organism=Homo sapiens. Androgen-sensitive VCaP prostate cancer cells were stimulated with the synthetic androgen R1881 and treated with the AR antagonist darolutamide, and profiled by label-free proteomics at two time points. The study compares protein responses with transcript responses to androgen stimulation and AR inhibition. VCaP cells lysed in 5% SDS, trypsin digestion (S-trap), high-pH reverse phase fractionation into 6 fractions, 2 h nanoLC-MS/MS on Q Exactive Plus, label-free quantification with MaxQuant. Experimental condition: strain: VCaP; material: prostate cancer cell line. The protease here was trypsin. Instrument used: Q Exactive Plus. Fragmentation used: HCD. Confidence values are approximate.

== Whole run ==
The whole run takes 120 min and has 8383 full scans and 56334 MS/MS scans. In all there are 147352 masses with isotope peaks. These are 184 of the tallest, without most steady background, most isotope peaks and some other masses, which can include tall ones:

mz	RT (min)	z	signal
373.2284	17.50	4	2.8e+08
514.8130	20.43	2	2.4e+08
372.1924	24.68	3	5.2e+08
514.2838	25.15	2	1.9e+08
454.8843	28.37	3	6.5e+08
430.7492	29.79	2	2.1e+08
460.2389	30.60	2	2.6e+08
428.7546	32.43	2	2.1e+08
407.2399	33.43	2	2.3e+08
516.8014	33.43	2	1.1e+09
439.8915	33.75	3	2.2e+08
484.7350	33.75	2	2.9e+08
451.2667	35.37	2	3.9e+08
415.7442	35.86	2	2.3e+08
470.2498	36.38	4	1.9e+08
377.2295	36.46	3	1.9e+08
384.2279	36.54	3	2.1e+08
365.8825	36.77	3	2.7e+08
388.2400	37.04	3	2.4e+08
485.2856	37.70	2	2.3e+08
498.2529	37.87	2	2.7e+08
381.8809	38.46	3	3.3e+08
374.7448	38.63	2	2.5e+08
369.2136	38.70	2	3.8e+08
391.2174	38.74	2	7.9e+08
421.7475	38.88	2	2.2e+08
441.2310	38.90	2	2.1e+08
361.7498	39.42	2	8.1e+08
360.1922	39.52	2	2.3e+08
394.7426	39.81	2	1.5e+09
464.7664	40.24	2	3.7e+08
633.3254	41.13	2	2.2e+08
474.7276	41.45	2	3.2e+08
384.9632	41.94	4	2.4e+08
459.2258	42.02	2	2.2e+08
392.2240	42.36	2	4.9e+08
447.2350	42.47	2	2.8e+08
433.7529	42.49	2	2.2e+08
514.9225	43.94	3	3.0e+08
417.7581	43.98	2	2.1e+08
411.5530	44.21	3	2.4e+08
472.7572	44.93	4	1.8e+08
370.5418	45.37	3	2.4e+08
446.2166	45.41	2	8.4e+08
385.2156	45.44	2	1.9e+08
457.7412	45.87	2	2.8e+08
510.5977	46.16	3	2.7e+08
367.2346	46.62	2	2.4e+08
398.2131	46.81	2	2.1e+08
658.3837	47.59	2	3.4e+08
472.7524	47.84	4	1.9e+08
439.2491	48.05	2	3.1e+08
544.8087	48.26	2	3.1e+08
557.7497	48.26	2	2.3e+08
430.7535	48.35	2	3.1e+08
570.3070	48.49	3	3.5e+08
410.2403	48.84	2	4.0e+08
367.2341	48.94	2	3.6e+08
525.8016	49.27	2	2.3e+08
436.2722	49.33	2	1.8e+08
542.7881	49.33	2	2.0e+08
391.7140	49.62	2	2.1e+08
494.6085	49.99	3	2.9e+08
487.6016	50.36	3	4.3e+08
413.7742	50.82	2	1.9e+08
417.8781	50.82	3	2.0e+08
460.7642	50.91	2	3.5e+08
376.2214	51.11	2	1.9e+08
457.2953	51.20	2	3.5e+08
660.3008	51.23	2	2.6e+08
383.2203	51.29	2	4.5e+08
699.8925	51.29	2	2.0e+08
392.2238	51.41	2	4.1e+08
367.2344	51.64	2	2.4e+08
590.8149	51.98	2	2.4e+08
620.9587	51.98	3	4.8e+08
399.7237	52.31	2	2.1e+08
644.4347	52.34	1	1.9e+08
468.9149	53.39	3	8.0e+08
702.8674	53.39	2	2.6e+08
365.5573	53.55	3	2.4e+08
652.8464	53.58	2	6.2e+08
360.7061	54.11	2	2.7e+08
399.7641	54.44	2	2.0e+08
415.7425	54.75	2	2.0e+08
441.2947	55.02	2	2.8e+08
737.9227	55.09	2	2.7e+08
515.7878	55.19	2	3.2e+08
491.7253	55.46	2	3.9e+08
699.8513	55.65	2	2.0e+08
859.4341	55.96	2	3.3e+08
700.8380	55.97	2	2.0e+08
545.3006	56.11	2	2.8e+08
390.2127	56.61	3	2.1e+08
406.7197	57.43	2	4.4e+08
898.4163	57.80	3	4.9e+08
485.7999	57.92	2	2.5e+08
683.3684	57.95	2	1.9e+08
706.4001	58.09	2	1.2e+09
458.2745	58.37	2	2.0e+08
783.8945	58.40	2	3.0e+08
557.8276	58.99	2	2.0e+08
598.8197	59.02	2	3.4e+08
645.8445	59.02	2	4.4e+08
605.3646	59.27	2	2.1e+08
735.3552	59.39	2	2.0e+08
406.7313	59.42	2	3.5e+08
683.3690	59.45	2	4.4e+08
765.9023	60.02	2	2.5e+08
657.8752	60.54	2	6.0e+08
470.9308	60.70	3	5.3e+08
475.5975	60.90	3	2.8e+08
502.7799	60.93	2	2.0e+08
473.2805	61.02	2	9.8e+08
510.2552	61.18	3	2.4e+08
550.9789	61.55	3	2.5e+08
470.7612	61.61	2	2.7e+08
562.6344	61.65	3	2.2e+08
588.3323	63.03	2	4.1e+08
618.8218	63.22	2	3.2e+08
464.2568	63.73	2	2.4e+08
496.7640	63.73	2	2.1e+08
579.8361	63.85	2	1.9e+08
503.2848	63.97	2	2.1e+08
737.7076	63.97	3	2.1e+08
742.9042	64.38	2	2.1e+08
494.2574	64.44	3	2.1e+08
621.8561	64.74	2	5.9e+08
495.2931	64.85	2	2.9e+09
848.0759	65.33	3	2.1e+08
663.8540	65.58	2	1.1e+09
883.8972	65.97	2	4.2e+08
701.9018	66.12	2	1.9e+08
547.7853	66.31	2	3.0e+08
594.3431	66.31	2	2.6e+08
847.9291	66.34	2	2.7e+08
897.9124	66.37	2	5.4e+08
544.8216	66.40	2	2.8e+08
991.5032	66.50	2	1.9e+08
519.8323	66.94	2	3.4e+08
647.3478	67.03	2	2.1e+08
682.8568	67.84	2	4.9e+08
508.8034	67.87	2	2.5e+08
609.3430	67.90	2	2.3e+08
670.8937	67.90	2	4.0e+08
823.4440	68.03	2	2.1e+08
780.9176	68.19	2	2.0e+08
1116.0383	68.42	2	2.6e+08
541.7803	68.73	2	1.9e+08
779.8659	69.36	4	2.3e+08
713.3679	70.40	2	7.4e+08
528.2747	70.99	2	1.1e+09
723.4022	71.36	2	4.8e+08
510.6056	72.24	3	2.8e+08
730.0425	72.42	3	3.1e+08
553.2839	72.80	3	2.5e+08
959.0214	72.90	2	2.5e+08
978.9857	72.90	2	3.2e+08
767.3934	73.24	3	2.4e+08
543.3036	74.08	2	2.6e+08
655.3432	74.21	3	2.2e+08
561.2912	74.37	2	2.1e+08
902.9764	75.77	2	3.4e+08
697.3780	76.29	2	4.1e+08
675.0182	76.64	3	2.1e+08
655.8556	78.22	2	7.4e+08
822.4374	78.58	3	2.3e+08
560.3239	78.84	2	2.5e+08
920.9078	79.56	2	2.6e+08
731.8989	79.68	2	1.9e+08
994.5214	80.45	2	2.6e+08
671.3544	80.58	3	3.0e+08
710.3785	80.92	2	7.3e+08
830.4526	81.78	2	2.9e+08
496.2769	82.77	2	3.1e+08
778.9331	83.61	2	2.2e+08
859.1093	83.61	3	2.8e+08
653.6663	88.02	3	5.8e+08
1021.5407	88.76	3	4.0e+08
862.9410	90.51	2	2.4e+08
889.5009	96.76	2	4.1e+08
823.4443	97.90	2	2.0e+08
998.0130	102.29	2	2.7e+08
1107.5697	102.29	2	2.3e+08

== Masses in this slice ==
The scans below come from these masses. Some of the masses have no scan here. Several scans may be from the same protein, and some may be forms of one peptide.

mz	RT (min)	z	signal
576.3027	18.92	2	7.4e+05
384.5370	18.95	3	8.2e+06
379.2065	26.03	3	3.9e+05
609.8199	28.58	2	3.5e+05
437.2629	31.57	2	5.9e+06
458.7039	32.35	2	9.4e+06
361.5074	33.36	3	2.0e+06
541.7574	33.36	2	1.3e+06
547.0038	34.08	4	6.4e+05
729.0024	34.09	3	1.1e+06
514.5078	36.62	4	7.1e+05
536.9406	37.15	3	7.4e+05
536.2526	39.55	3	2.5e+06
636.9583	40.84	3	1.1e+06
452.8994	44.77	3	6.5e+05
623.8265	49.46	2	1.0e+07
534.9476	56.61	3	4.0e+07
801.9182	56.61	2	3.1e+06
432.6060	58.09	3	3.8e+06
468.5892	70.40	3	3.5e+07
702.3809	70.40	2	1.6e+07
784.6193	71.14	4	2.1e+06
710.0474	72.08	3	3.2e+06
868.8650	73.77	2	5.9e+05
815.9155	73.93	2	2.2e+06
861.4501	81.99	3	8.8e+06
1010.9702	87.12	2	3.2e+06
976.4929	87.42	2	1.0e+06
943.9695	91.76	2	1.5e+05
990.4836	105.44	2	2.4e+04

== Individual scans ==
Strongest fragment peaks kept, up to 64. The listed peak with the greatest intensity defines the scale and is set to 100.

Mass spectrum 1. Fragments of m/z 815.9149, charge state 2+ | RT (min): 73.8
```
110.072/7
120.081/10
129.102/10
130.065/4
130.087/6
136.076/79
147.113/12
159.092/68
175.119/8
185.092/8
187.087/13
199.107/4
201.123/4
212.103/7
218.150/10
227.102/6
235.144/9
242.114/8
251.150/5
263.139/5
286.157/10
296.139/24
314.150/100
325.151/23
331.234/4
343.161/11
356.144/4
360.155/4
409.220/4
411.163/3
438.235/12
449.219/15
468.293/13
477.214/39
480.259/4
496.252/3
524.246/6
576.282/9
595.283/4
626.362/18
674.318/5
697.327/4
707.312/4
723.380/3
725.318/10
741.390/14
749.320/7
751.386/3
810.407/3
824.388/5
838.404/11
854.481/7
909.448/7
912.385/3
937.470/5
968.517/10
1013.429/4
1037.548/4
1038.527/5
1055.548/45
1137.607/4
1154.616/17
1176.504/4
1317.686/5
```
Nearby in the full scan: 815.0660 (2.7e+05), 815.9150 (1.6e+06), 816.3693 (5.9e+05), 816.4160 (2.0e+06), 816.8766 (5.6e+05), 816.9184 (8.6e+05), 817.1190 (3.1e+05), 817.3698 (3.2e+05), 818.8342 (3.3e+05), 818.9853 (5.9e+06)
Possible identities:
1. [+27.9949]-VWYVSNIDGTHIAK (fairly high)
Fragment ions:
mz,ion
110.072,immonium H
129.102,y1-H2O
130.087,y1-NH3
136.076,immonium Y
147.113,y1
159.092,immonium W
201.123,y2-NH3
218.150,y2
235.144,internal-YV-CO
251.150,internal-HI
263.139,internal-YV
286.157,a2
296.139,b2-H2O
314.150,b2
331.234,y3
343.161,internal-NID
409.220,internal-GTHI
411.163,internal-DGTH
449.219,a3
468.293,y4
477.214,b3
576.282,b4
626.362,y6
723.380,y7-H2O
741.390,y7
854.481,y8
968.517,y9
1037.548,y10-H2O
1038.527,y10-NH3
1055.548,y10
1154.616,y11
1317.686,y12

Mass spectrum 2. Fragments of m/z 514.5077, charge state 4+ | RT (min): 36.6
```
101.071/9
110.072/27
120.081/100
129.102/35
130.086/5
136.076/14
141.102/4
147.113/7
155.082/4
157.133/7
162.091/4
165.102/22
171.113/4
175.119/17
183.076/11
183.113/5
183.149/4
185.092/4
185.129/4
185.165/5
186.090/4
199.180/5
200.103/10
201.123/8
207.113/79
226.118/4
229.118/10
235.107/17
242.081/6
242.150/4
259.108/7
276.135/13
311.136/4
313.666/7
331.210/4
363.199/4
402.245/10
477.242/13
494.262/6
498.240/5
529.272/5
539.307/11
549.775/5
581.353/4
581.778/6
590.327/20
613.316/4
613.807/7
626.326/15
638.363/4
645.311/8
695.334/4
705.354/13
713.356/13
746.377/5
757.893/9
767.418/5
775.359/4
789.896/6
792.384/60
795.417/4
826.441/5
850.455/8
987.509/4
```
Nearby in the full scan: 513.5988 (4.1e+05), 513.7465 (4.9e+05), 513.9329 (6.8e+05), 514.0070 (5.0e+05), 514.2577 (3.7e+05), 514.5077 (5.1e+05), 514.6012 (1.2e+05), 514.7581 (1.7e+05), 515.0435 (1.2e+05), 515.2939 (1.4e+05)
Possible identities:
1. FQAQSALQQHM[+15.9949]EVHAGVR via the M+2 peak (high)
Fragment ions:
mz,ion
101.071,immonium Q
110.072,immonium H
120.081,immonium F
175.119,y1
259.108,b2-NH3
276.135,b2
331.210,y3
402.245,y4
477.242,y17^4+
539.307,y5
581.778,y10-NH3^2+
645.311,y11-H2O^2+
746.377,b7
757.893,y14-CH4SO^2+
767.418,y7
789.896,y14^2+
850.455,y8-CH4SO
987.509,y9-CH4SO

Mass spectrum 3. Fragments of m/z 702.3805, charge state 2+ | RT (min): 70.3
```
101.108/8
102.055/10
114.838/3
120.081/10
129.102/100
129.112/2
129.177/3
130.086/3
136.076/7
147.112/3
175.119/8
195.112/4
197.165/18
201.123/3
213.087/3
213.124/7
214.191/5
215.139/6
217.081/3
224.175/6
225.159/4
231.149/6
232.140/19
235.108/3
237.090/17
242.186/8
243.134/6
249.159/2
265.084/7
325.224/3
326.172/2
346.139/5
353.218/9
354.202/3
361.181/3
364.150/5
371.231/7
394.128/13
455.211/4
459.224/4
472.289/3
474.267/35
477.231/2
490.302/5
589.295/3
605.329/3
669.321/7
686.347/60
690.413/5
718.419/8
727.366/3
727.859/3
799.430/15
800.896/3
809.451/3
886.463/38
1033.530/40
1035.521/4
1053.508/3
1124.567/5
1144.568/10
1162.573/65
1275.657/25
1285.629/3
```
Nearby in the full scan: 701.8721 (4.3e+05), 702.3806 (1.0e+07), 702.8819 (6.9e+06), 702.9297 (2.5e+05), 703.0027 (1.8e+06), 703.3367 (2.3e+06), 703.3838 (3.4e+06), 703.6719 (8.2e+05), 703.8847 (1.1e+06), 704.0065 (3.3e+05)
Possible identities:
1. KIEFSLPDLEGR (high)
Fragment ions:
mz,ion
101.108,a1
102.055,immonium E
120.081,immonium F
129.112,immonium R
175.119,y1
201.123,internal-SL
213.087,internal-PD
214.191,a2
215.139,internal-IE-CO
224.175,b2-H2O
225.159,b2-NH3
232.140,y2
235.108,internal-FS
242.186,b2
243.134,internal-IE
326.172,internal-LPD
346.139,internal-EFS-H2O
353.218,b3-H2O
354.202,b3-NH3
361.181,y3
364.150,internal-EFS
371.231,b3
455.211,internal-PDLE
474.267,y4
477.231,internal-IEFS
589.295,y5
605.329,b5
669.321,y6-NH3
686.347,y6
690.413,a6
718.419,b6
799.430,y7
886.463,y8
1033.530,y9
1144.568,y10-H2O
1162.573,y10
1275.657,y11

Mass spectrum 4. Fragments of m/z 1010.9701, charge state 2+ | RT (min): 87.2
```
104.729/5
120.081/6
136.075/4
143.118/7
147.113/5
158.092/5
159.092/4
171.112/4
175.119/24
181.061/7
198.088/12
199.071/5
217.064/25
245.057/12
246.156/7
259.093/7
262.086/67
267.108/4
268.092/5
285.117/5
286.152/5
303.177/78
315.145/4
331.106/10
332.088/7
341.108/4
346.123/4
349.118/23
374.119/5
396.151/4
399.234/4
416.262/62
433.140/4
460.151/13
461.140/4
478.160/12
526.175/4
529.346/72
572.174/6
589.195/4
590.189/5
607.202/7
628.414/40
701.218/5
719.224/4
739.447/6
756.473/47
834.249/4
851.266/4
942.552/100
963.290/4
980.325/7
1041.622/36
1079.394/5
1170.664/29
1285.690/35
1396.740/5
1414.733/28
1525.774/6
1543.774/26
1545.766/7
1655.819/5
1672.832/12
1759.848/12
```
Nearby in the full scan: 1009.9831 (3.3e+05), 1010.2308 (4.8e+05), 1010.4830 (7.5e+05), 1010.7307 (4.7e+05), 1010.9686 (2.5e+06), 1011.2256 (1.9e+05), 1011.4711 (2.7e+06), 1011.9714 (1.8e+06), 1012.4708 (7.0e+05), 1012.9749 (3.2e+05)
Possible identities:
1. M[+15.9949]NSEEEDEVWQVIIGAR (high)
Fragment ions:
mz,ion
143.118,internal-IG-CO
158.092,y1-NH3
159.092,immonium W
171.112,internal-IG
175.119,y1
198.088,b2-CH4SO
245.057,b2-NH3
246.156,y2
259.093,internal-EE
262.086,b2
285.117,b3-CH4SO
286.152,y3-NH3
303.177,y3
315.145,internal-WQ
331.106,b3-H2O
332.088,b3-NH3
346.123,internal-SEE
349.118,b3
374.119,internal-EED
399.234,y4-NH3
416.262,y4
460.151,b4-H2O
478.160,b4
529.346,y5
589.195,b5-H2O
607.202,b5
628.414,y6
719.224,b6-NH3
739.447,y7-NH3
756.473,y7
834.249,b7-NH3
851.266,b7
942.552,y8
963.290,b8-NH3
980.325,b8
1041.622,y9
1170.664,y10
1285.690,y11
1414.733,y12
1525.774,y13-H2O
1543.774,y13
1672.832,y14
1759.848,y15

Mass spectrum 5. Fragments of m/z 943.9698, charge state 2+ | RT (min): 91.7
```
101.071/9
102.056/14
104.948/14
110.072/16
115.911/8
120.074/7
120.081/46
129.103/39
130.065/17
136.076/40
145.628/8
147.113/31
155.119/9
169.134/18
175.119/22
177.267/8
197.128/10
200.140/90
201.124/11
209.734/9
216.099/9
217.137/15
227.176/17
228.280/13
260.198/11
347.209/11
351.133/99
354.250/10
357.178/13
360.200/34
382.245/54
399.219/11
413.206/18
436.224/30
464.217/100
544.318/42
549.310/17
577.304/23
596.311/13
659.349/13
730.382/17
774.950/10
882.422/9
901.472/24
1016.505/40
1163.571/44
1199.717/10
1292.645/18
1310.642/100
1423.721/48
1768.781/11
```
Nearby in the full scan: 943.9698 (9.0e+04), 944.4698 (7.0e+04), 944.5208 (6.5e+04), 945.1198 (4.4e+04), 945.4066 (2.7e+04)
Possible identities:
1. KAC[+47.9847]LIFFDEIDAIGGAR (fairly high)
Fragment ions:
mz,ion
102.056,immonium E
120.081,immonium F
175.119,y1
200.140,b2
227.176,internal-LI
351.133,b3
357.178,internal-DAIG
360.200,y4
436.224,a4
464.217,b4
544.318,y6
549.310,a5
577.304,b5
659.349,y7
901.472,y9
1016.505,y10
1163.571,y11
1292.645,y12-H2O
1310.642,y12
1423.721,y13

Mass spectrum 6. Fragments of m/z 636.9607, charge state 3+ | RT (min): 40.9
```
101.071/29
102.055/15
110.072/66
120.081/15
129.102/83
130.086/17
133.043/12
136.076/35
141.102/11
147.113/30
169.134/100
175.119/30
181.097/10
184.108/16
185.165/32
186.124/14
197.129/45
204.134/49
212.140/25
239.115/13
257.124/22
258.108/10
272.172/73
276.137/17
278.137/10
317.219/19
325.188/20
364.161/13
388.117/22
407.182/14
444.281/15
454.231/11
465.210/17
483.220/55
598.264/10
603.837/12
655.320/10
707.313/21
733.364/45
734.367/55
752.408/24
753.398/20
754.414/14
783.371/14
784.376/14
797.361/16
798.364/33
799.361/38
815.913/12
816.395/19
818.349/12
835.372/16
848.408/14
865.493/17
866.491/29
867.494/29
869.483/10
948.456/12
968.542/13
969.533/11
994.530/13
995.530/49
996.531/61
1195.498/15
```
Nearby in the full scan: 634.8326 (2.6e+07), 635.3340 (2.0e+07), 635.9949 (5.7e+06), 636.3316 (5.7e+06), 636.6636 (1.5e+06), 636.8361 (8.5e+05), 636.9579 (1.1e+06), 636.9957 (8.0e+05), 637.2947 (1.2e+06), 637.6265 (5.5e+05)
Possible identities:
1. PVQEM[+15.9949]LSC[+57.0215]LQSHPEHT (high)
Fragment ions:
mz,ion
101.071,immonium Q
102.055,y1-H2O
110.072,immonium H
133.043,immonium C(cam)
169.134,a2
197.129,b2
239.115,y2-H2O
257.124,y2
325.188,b3
364.161,internal-HPE
454.231,b4
465.210,y4-H2O
483.220,y4
598.264,y10^2+
707.313,y6
783.371,b7-H2O
818.349,y7-NH3
835.372,y7
948.456,y8

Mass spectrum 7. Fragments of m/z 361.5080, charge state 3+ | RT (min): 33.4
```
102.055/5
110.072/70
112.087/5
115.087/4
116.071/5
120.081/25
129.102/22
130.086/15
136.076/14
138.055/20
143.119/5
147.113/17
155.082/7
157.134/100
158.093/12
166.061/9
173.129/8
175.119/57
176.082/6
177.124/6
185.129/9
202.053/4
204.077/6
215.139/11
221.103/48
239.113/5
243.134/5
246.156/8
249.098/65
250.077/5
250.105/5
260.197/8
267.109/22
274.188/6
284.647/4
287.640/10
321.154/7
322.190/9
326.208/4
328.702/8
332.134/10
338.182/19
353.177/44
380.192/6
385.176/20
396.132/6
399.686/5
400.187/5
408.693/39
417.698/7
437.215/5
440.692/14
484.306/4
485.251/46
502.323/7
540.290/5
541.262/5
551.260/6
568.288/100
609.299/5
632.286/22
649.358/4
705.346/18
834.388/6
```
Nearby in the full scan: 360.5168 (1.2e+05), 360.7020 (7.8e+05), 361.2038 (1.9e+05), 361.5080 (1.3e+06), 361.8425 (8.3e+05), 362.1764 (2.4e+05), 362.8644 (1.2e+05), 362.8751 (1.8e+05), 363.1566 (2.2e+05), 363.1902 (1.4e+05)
Possible identities:
1. AIEHM[+15.9949]FYR (high)
Fragment ions:
mz,ion
102.055,immonium E
110.072,immonium H
112.087,immonium R-NH3
120.081,immonium F
136.076,immonium Y
157.134,a2
158.093,y1-NH3
175.119,y1
185.129,b2
321.154,y2-NH3
338.182,y2
353.177,y5-CH4SO^2+
380.192,internal-IEH
385.176,y5^2+
440.692,y6-H2O^2+
485.251,y3
568.288,y4-CH4SO
632.286,y4
705.346,y5-CH4SO
834.388,y6-CH4SO

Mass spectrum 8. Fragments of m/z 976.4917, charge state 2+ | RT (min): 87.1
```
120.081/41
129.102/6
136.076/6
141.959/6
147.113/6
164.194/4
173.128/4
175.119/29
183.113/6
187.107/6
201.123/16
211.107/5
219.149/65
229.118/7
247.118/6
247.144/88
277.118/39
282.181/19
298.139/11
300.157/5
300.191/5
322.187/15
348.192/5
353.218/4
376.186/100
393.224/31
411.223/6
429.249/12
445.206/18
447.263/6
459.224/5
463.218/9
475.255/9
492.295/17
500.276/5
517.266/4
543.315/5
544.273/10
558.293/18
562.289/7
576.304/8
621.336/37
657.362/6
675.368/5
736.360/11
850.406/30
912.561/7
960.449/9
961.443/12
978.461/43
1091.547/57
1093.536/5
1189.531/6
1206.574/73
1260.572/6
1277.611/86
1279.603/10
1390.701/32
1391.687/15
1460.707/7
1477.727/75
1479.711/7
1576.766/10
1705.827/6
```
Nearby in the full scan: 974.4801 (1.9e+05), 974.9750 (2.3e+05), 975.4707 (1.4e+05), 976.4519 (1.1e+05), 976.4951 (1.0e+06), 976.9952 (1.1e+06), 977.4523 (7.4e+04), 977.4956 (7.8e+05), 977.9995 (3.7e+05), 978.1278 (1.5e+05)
Possible identities:
1. VFEVSLADLQNDEVAFR (high)
Fragment ions:
mz,ion
120.081,immonium F
173.128,internal-SL-CO
175.119,y1
183.113,internal-SL-H2O
187.107,internal-VS
201.123,internal-SL
211.107,internal-EV-H2O
219.149,a2
229.118,internal-EV
247.144,b2
277.118,internal-FE
282.181,internal-VSL-H2O
300.157,internal-LAD
300.191,internal-VSL
322.187,y2
348.192,a3
376.186,b3
393.224,y3
447.263,a4
463.218,internal-FEVS
475.255,b4
492.295,y4
544.273,b5-H2O
562.289,b5
621.336,y5
657.362,b6-H2O
675.368,b6
736.360,y6
850.406,y7
960.449,y8-H2O
961.443,y8-NH3
978.461,y8
1091.547,y9
1206.574,y10
1277.611,y11
1390.701,y12
1477.727,y13
1705.827,y15

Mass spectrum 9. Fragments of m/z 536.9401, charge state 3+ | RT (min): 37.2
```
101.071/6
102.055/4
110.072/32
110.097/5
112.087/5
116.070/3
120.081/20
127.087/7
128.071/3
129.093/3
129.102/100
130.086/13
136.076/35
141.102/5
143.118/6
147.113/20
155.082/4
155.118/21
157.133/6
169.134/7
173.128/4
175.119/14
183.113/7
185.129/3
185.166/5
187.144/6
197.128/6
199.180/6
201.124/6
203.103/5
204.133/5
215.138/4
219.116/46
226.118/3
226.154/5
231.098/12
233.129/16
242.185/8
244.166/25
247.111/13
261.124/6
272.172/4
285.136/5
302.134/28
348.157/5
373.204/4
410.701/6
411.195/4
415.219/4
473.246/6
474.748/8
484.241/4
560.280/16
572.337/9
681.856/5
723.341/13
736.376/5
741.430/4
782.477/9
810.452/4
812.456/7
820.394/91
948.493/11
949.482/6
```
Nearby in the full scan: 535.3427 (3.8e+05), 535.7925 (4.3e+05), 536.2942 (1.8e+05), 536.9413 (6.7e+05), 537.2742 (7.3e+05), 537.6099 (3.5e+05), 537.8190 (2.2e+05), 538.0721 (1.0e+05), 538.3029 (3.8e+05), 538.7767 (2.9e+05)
Possible identities:
1. M[+15.9949]VTEALKPYSSGGPR (high)
Fragment ions:
mz,ion
102.055,immonium E
112.087,immonium R-NH3
136.076,immonium Y
175.119,y1
183.113,b2-CH4SO
219.116,a2
247.111,b2
272.172,y2
302.134,internal-TEA
348.157,b3
410.701,y8^2+
415.219,internal-TEAL
473.246,y5
474.748,y9^2+
484.241,b5-CH4SO
560.280,y6
681.856,y13^2+
723.341,y7
820.394,y8
948.493,y9

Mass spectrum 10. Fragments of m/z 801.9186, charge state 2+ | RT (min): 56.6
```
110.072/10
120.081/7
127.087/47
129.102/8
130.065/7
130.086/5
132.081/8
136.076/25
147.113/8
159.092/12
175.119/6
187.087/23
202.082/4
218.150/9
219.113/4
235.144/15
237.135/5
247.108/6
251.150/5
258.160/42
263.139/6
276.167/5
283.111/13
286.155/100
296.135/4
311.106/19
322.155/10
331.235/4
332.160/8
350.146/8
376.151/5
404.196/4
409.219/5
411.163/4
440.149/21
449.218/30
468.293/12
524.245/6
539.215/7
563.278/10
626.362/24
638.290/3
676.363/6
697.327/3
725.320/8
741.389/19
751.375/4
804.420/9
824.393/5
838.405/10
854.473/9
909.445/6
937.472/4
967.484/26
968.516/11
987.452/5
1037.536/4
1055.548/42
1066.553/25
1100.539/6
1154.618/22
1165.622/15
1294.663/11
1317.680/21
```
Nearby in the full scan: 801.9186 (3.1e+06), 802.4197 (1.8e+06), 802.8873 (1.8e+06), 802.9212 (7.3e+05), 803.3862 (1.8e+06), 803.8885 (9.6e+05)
Compared with scan 1, this peptide measures about 27.99 Da lighter. Shared peaks include scan 1's y4, y6, y7, y8, y9, y10, y11 and y12. Shifted by that mass: scan 1's b2 to 286.155, b3 to 449.218.
Possible identities:
1. VWYVSNIDGTHIAK (high)
Fragment ions:
mz,ion
110.072,immonium H
129.102,y1-H2O
130.086,y1-NH3
136.076,immonium Y
147.113,y1
159.092,immonium W
202.082,internal-SN
218.150,y2
235.144,internal-YV-CO
251.150,internal-HI
258.160,a2
263.139,internal-YV
286.155,b2
296.135,internal-GTH
331.235,y3
409.219,internal-GTHI
411.163,internal-DGTH
449.218,b3
468.293,y4
626.362,y6
741.389,y7
854.473,y8
968.516,y9
1037.536,y10-H2O
1055.548,y10
1154.618,y11
1317.680,y12
Probably mixed in: M[+15.9949]YEVVYQIGTETR (2+, m/z 802.88): y1 175.119, y2 276.167, b2 311.106, b3 440.149, b4 539.215, y5 563.278, b5 638.290, y6 676.363, y7 804.420, y8 967.484, y9 1066.553, y10 1165.622, y11 1294.663

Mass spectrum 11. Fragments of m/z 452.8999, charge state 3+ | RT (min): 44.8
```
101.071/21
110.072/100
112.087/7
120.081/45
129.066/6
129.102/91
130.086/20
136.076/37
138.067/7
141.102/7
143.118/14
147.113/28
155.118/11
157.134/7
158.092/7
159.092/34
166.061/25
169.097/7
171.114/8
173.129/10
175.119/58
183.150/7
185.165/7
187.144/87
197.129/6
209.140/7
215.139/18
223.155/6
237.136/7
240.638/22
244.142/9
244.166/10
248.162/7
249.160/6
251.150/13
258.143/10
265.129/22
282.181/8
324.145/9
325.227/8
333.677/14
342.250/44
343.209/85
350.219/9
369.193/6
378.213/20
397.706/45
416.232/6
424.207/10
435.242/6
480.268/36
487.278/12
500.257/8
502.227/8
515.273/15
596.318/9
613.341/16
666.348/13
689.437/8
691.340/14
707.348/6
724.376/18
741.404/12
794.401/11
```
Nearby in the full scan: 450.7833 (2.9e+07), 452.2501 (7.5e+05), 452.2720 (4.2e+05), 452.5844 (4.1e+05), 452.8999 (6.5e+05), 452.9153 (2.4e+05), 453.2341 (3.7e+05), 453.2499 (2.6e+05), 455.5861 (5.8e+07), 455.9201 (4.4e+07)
Possible identities:
1. KVAC[+47.9847]IGAWHPAR (fairly high)
Fragment ions:
mz,ion
110.072,immonium H
112.087,immonium R-NH3
141.102,b3-H2O^2+
158.092,y1-NH3
159.092,immonium W
175.119,y1
240.638,y4^2+
282.181,b3-NH3
333.677,y5^2+
343.209,y3
369.193,y6^2+
397.706,y7^2+
480.268,y4
666.348,y5
691.340,b7
794.401,y7

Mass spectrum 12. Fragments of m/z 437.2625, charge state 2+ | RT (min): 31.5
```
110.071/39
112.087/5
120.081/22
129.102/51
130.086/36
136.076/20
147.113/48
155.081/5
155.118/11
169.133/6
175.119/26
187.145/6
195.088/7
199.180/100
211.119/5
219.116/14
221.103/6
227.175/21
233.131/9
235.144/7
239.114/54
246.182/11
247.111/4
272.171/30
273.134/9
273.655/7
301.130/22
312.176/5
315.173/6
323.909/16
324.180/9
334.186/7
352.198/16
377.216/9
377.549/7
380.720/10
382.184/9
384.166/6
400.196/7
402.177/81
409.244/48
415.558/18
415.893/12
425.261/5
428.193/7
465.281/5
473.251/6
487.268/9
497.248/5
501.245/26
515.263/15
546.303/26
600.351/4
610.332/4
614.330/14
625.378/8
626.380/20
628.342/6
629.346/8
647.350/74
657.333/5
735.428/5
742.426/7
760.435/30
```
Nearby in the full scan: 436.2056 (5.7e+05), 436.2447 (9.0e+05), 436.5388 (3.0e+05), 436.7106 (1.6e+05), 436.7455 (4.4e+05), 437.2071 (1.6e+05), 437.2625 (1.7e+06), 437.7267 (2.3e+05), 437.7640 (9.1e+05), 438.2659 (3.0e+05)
Possible identities:
1. LLTHYVK (high)
Fragment ions:
mz,ion
110.071,immonium H
129.102,y1-H2O
130.086,y1-NH3
136.076,immonium Y
147.113,y1
199.180,a2
211.119,internal-TH-CO
221.103,internal-TH-H2O
227.175,b2
239.114,internal-TH
246.182,y2
273.134,internal-HY-CO
273.655,y4^2+
301.130,internal-HY
315.173,y5-H2O^2+
324.180,y5^2+
334.186,internal-LTH-H2O
352.198,internal-LTH
380.720,y6^2+
384.166,internal-THY-H2O
400.196,internal-HYV
402.177,internal-THY
409.244,y3
465.281,b4
501.245,internal-THYV
515.263,internal-LTHY
546.303,y4
600.351,a5
610.332,b5-H2O
628.342,b5
629.346,y5-H2O
647.350,y5
742.426,y6-H2O
760.435,y6

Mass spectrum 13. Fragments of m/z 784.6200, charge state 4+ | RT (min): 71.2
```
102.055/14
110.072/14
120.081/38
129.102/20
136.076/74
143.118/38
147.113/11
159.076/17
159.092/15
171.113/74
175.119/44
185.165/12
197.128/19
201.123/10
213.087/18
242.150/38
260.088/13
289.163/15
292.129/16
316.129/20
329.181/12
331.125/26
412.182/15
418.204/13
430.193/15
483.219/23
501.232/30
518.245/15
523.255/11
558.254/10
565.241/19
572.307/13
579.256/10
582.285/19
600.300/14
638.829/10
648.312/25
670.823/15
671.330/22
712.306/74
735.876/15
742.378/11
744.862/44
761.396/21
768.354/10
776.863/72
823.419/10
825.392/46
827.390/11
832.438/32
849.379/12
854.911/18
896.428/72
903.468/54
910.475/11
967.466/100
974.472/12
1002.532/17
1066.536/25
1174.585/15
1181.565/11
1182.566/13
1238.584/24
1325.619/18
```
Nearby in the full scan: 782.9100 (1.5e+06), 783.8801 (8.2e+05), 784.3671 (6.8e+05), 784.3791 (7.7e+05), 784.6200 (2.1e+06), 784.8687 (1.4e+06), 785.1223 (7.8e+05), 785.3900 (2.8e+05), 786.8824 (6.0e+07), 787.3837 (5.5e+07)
Possible identities:
1. WELEYQLTEAYGVPDASAHSM[+15.9949]HTVLDR via the M+1 peak (fairly high)
Fragment ions:
mz,ion
102.055,immonium E
110.072,immonium H
136.076,immonium Y
159.092,immonium W
175.119,y1
292.129,internal-AYG
316.129,b2
518.245,y14^3+
558.254,b4
579.256,internal-PDASAH
648.312,y18^3+
670.823,y12^2+
671.330,y12^2+ 13C
744.862,y14-CH4SO^2+
768.354,y14-NH3^2+
776.863,y14^2+
849.379,b6
854.911,y16^2+
910.475,y8-CH4SO
974.472,y8
1182.566,y10

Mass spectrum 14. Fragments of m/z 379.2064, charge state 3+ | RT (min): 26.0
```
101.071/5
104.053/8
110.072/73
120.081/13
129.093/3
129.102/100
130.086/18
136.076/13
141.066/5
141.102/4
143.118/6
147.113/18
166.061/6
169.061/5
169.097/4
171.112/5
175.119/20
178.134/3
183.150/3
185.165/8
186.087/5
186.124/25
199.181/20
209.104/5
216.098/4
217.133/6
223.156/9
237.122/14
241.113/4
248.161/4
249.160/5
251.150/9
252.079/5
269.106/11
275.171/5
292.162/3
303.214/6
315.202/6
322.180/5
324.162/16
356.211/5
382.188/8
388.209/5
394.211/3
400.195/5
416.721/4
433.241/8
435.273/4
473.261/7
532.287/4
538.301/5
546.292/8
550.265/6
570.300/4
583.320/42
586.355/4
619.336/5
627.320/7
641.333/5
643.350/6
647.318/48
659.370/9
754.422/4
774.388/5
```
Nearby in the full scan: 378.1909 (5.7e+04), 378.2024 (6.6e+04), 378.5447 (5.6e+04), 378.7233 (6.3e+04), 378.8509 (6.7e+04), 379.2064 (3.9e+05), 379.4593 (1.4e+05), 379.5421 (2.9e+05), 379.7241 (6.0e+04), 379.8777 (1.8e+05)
Possible identities:
1. MHLLAHSAGAK (high)
Fragment ions:
mz,ion
104.053,immonium M
110.072,immonium H
129.102,y1-H2O
130.086,y1-NH3
147.113,y1
216.098,internal-SAG
241.113,a2
269.106,b2
275.171,y3
382.188,b3
433.241,y5
435.273,internal-HLLA
570.300,y6
641.333,y7
754.422,y8

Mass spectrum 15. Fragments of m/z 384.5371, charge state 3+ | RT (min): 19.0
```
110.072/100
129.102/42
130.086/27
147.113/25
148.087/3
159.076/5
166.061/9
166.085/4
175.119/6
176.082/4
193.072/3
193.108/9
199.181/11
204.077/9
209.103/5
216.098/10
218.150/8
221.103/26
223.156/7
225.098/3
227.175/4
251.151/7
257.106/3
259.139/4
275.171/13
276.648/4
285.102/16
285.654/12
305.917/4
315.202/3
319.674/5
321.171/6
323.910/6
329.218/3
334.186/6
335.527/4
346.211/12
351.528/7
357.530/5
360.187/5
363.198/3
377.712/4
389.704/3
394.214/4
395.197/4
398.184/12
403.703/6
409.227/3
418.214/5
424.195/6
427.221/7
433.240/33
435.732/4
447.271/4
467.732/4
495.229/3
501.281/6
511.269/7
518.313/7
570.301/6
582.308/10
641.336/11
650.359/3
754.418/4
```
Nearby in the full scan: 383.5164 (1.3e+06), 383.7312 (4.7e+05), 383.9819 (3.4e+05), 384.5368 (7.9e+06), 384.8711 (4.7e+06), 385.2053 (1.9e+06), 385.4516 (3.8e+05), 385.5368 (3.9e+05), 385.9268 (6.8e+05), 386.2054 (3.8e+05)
Against scan 14, this peptide measures about 15.99 Da heavier. Shared peaks include that scan's y1, y3, y5, y6, y7 and y8. Moved by the same mass: that scan's b2 to 285.102, b3 to 398.184.
Possible identities:
1. M[+15.9949]HLLAHSAGAK (high)
Fragment ions:
mz,ion
110.072,immonium H
129.102,y1-H2O
130.086,y1-NH3
147.113,y1
159.076,internal-SA
199.181,internal-LL-CO
209.103,internal-AH
216.098,internal-SAG
218.150,y2
221.103,b2-CH4SO
223.156,internal-HL-CO
225.098,internal-HS
227.175,internal-LL
251.151,internal-HL
257.106,a2
275.171,y3
276.648,y6-H2O^2+
285.102,b2
285.654,y6^2+
321.171,y7^2+
334.186,b3-CH4SO
335.527,y10^3+
346.211,y4
360.187,b6^2+
377.712,y8^2+
398.184,b3
403.703,b7^2+
433.240,y5
447.271,b4-CH4SO
467.732,b9^2+
511.269,b4
570.301,y6
582.308,b5
641.336,y7
754.418,y8

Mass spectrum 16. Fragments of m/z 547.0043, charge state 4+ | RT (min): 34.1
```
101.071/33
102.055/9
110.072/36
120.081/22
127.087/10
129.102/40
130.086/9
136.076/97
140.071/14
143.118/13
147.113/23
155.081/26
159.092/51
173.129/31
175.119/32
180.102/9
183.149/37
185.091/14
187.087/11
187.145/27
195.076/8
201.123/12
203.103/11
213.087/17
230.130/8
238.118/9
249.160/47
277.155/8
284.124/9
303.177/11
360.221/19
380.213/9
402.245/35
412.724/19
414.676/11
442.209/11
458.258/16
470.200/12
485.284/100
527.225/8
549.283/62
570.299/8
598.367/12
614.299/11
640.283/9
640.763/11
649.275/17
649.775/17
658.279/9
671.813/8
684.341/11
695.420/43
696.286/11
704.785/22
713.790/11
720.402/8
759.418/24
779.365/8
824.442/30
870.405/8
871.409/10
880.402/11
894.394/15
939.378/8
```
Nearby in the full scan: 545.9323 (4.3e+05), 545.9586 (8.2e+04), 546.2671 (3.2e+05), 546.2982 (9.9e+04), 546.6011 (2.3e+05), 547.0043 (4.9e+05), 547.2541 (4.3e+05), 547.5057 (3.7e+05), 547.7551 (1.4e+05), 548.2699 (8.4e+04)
Possible identities:
1. ETAWGASHHSM[+15.9949]SQPIM[+15.9949]VQR (fairly high)
Fragment ions:
mz,ion
101.071,immonium Q
102.055,a1
110.072,immonium H
159.092,immonium W
175.119,y1
203.103,a2
213.087,b2-H2O
284.124,b3-H2O
303.177,y2
380.213,y6^2+
402.245,y3
470.200,b4-H2O
485.284,y4-CH4SO
527.225,b5-H2O
549.283,y4
598.367,y5-CH4SO
640.763,b12-H2O^2+
695.420,y6-CH4SO
704.785,b13-H2O^2+
713.790,b13^2+
759.418,y6

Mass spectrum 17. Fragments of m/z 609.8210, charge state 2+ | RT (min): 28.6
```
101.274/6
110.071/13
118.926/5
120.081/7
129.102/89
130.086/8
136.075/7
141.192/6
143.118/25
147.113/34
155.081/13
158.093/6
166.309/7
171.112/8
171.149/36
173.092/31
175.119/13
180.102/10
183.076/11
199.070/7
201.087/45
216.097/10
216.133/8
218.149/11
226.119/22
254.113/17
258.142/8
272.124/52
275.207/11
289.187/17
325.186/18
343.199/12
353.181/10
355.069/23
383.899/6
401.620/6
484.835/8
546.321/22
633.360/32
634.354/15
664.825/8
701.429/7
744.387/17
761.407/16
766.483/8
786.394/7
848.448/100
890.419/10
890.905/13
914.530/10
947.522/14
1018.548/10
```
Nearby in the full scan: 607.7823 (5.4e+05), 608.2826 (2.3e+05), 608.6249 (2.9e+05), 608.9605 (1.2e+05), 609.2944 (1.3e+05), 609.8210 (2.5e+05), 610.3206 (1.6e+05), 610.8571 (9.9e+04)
Possible identities:
1. EAAVSQSSGLAAK (high)
Fragment ions:
mz,ion
129.102,y1-H2O
130.086,y1-NH3
143.118,internal-AV-CO
147.113,y1
171.112,internal-AV
173.092,a2
183.076,b2-H2O
201.087,b2
216.097,internal-SQ
218.149,y2
254.113,b3-H2O
258.142,internal-AVS
272.124,b3
289.187,y3
353.181,b4-H2O
546.321,y6
633.360,y7
744.387,y8-NH3
761.407,y8
848.448,y9
947.522,y10
1018.548,y11

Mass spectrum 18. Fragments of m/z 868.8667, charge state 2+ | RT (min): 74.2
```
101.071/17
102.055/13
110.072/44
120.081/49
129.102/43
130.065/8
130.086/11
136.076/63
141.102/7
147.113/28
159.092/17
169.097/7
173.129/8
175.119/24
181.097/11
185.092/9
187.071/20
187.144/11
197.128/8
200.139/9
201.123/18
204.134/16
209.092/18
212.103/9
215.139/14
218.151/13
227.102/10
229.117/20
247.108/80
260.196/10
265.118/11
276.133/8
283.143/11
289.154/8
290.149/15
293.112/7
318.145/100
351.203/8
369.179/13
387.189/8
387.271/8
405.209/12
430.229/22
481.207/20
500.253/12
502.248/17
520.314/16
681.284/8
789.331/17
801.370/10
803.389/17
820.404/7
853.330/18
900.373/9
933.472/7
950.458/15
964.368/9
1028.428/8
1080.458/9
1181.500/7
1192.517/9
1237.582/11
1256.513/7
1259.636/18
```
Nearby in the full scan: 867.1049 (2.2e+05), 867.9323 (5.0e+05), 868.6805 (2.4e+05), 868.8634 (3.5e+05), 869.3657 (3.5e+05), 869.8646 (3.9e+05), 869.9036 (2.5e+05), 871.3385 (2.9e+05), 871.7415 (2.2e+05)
Possible identities:
1. [+27.9949]-FAAYFQQGDM[+15.9949]ESNGK (fairly high)
Fragment ions:
mz,ion
101.071,immonium Q
102.055,immonium E
120.081,immonium F
129.102,y1-H2O
130.086,y1-NH3
136.076,immonium Y
147.113,y1
204.134,y2
247.108,b2
290.149,a3
318.145,b3
405.209,y4
481.207,b4
681.284,y6
789.331,y8-CH4SO
853.330,y8
964.368,y9-NH3
1192.517,y11-CH4SO
1256.513,y11

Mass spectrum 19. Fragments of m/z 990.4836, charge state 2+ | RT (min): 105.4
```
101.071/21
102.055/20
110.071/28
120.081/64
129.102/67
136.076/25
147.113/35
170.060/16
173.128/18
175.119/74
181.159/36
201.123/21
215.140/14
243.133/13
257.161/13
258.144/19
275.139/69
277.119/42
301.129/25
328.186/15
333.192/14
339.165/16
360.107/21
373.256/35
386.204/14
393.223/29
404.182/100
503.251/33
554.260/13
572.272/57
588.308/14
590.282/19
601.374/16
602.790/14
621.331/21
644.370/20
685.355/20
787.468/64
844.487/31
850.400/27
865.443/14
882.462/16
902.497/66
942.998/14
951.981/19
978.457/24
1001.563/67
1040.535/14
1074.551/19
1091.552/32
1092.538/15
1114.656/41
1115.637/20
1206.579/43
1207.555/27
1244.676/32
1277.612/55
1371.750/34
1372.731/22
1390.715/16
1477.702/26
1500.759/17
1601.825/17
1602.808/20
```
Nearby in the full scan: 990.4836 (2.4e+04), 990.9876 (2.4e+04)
Relative to scan 8, this peptide measures about 27.98 Da heavier. The peaks in common include that scan's y5, y7, y8, y9, y10, y11, y12 and y13. Shifted by that mass: scan 8's b4 to 503.251, b5 to 590.282.
Possible identities:
1. [+27.9949]-VFEVSLADLQNDEVAFR (fairly high)
Fragment ions:
mz,ion
101.071,immonium Q
102.055,immonium E
120.081,immonium F
175.119,y1
275.139,b2
393.223,y3
404.182,b3
503.251,b4
572.272,b5-H2O
590.282,b5
621.331,y5
685.355,b6-H2O
850.400,y7
978.457,y8
1091.552,y9
1206.579,y10
1277.612,y11
1390.715,y12
1477.702,y13

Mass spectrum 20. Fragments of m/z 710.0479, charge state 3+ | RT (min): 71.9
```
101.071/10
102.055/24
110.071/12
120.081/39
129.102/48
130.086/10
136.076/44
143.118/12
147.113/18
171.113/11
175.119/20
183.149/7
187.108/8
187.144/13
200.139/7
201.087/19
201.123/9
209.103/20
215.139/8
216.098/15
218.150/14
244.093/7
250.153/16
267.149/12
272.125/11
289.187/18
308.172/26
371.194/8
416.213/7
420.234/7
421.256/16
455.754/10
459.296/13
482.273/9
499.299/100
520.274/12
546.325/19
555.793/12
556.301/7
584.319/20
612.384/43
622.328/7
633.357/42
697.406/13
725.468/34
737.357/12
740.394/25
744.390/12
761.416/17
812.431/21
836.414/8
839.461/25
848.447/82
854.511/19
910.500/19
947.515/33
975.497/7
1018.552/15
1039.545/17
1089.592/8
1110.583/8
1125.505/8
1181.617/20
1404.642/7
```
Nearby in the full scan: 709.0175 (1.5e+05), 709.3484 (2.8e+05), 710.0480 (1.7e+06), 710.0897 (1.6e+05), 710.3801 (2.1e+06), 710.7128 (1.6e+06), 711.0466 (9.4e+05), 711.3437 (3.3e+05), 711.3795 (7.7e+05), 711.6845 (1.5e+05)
Compared with scan 17, this peptide measures about 909.49 Da heavier. The peaks in common include that scan's y2, y3, y6, y7, y8, y9, y10 and y11. Shifted by that mass: scan 17's b2 to 1110.583 (b11 here), b3 to 1181.617 (b12 here).
Possible identities:
1. KSQGPLEVAEAAVSQSSGLAAK (high)
Fragment ions:
mz,ion
101.071,immonium Q
102.055,immonium E
129.102,y1-H2O
130.086,y1-NH3
143.118,internal-VA-CO
147.113,y1
171.113,internal-VA
187.108,internal-VS
200.139,y2-H2O
201.087,internal-AE
201.123,y2-NH3
216.098,internal-SQ
218.150,y2
272.125,internal-AEA
289.187,y3
371.194,internal-VAEA
416.213,y9-NH3^2+
420.234,b8^2+
455.754,b9^2+
459.296,y5
520.274,b10^2+
546.325,y6
555.793,b11^2+
633.357,y7
740.394,b7
744.390,y8-NH3
761.416,y8
839.461,b8
848.447,y9
910.500,b9
947.515,y10
1018.552,y11
1039.545,b10
1089.592,y12
1110.583,b11
1181.617,b12

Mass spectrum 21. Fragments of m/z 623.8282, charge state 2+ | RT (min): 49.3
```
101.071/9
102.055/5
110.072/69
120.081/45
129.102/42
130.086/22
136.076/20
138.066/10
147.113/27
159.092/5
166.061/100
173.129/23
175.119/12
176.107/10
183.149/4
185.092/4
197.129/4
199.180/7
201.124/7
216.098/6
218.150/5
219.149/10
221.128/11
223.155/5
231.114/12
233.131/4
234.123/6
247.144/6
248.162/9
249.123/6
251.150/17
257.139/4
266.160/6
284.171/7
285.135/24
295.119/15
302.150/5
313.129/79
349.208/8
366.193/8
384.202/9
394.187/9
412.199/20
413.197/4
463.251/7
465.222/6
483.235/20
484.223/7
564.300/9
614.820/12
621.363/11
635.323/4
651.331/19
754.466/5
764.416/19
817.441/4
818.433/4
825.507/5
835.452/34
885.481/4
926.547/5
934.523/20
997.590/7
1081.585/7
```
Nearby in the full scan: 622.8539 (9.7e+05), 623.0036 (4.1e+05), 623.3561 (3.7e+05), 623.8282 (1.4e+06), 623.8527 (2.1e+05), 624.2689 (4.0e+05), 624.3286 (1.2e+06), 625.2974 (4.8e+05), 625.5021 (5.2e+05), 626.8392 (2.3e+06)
Possible identities:
1. [+27.9949]-HFVALSTNTTK (fairly high)
Fragment ions:
mz,ion
110.072,immonium H
120.081,immonium F
129.102,y1-H2O
130.086,y1-NH3
138.066,a1
147.113,y1
166.061,b1
173.129,internal-LS-CO
201.124,internal-LS
216.098,internal-TN
219.149,internal-FV-CO
247.144,internal-FV
248.162,y2
285.135,a2
295.119,b2-H2O
313.129,b2
349.208,y3
384.202,a3
394.187,b3-H2O
412.199,b3
463.251,y4
465.222,b4-H2O
483.235,b4
564.300,y5
614.820,precursor-H2O^2+
651.331,y6
764.416,y7
817.441,y8-H2O
818.433,y8-NH3
835.452,y8
934.523,y9
1081.585,y10

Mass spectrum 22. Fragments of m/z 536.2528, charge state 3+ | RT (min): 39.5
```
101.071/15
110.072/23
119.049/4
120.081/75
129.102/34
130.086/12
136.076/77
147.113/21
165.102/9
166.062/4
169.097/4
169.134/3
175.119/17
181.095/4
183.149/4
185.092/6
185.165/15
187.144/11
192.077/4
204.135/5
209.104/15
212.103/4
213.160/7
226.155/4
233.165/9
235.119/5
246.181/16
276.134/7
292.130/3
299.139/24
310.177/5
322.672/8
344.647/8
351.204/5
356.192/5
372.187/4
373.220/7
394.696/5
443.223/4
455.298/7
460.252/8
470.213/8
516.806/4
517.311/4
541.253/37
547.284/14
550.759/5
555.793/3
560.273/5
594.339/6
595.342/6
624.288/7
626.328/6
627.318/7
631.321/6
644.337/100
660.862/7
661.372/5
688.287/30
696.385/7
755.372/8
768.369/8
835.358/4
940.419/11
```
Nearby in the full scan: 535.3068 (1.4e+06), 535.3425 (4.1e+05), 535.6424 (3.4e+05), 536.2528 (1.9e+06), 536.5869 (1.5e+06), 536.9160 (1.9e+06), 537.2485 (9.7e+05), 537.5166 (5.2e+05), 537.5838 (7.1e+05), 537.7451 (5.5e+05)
Possible identities:
1. AHFNAM[+15.9949]FQPSSPTR (high)
Fragment ions:
mz,ion
101.071,immonium Q
110.072,immonium H
120.081,immonium F
175.119,y1
185.092,internal-PS
209.104,b2
276.134,internal-FQ
322.672,y6^2+
344.647,b6^2+
356.192,y3-NH3
373.220,y3
443.223,y4-NH3
460.252,y4
470.213,b4
541.253,b5
547.284,y5
624.288,b6-CH4SO
626.328,y6-H2O
644.337,y6
688.287,b6
755.372,y7-NH3
835.358,b7

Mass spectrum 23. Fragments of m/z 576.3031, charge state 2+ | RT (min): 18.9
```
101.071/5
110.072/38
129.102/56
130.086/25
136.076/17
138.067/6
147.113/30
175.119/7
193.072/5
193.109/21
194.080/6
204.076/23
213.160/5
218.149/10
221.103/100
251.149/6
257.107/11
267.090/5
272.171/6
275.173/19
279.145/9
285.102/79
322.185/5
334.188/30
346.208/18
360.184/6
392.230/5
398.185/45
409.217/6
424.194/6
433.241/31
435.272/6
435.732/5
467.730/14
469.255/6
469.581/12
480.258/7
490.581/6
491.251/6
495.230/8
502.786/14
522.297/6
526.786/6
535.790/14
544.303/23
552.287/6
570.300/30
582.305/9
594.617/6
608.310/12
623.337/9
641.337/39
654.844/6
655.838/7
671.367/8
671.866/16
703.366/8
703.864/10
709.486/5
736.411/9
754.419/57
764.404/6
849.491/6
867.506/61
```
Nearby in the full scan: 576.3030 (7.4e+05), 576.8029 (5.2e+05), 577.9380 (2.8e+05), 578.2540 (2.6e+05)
Same neutral mass as scan 15, at another charge and at about the same time. Shared peaks include scan 15's y1, y2, y3, y4, y5, y6, y7 and y8.
Possible identities:
1. M[+15.9949]HLLAHSAGAK (high)
Fragment ions:
mz,ion
110.072,immonium H
129.102,y1-H2O
130.086,y1-NH3
147.113,y1
218.149,y2
221.103,b2-CH4SO
251.149,internal-HL
257.107,a2
267.090,b2-H2O
275.173,y3
285.102,b2
322.185,internal-LAH
334.188,b3-CH4SO
346.208,y4
360.184,b6^2+
398.185,b3
409.217,internal-LAHS
433.241,y5
435.272,internal-HLLA
467.730,b9^2+
502.786,y10^2+
544.303,precursor-CH4SO^2+
552.287,y6-H2O
570.300,y6
582.305,b5
641.337,y7
736.411,y8-H2O
754.419,y8
849.491,y9-H2O
867.506,y9

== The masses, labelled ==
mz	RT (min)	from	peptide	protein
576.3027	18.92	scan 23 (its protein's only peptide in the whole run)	M[+15.9949]HLLAHSAGAK	ZBTB16 (rests on one peptide)
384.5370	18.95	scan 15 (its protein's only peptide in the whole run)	M[+15.9949]HLLAHSAGAK	ZBTB16 (rests on one peptide)
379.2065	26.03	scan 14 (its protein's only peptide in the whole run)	MHLLAHSAGAK	ZBTB16 (rests on one peptide)
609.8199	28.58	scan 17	EAAVSQSSGLAAK	MACROH2A2
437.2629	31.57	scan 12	LLTHYVK	VPS51
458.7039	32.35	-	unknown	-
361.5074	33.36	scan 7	AIEHM[+15.9949]FYR	WASHC4
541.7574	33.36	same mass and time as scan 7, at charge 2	AIEHM[+15.9949]FYR	WASHC4
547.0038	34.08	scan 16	ETAWGASHHSM[+15.9949]SQPIM[+15.9949]VQR	PUM2
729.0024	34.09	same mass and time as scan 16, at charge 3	ETAWGASHHSM[+15.9949]SQPIM[+15.9949]VQR	PUM2
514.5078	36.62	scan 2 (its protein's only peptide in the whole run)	FQAQSALQQHM[+15.9949]EVHAGVR via the M+2 peak	ZBTB16 (rests on one peptide)
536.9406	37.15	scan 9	M[+15.9949]VTEALKPYSSGGPR	GPI
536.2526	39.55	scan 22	AHFNAM[+15.9949]FQPSSPTR	GTF3C2
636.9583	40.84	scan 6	PVQEM[+15.9949]LSC[+57.0215]LQSHPEHT	GPD1L
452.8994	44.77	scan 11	KVAC[+47.9847]IGAWHPAR	RPL3 (or a close relative)
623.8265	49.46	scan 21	[+27.9949]-HFVALSTNTTK	GPI
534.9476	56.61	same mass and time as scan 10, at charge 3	VWYVSNIDGTHIAK	GPI
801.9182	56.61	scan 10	VWYVSNIDGTHIAK	GPI
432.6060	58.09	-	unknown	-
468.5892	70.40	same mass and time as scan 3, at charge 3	KIEFSLPDLEGR	PSMC2
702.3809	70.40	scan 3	KIEFSLPDLEGR	PSMC2
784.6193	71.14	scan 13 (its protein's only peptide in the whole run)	WELEYQLTEAYGVPDASAHSM[+15.9949]HTVLDR via the M+1 peak	SMPDL3B (rests on one peptide)
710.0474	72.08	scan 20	KSQGPLEVAEAAVSQSSGLAAK	MACROH2A2
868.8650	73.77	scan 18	[+27.9949]-FAAYFQQGDM[+15.9949]ESNGK	GPI
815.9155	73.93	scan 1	[+27.9949]-VWYVSNIDGTHIAK	GPI
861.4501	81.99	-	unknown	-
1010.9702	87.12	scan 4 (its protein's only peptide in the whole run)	M[+15.9949]NSEEEDEVWQVIIGAR	DIABLO (rests on one peptide)
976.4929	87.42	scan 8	VFEVSLADLQNDEVAFR	RPS3A
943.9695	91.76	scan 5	KAC[+47.9847]LIFFDEIDAIGGAR	PSMC2
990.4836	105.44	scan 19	[+27.9949]-VFEVSLADLQNDEVAFR	RPS3A

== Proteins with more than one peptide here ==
- Scans 1, 9, 10, 18 and 21: 4 peptides of Glucose-6-phosphate isomerase (GPI, P06744). These scans cover residues 166-194, 242-252 and 348-362 of its 558 residues.
- Scans 2, 14, 15 and 23: 2 peptides of Zinc finger and BTB domain-containing protein 16 (ZBTB16, Q05516). These scans cover residues 449-459 and 499-516 of its 673 residues.
- Scans 3 and 5: 2 peptides of 26S proteasome regulatory subunit 7 (PSMC2, P35998). These scans cover residues 268-284 and 340-351 of its 433 residues.
- Scans 17 and 20: 2 peptides of Core histone macro-H2A.2 (MACROH2A2, Q9P0M6). These scans cover residues 250-271 of its 372 residues.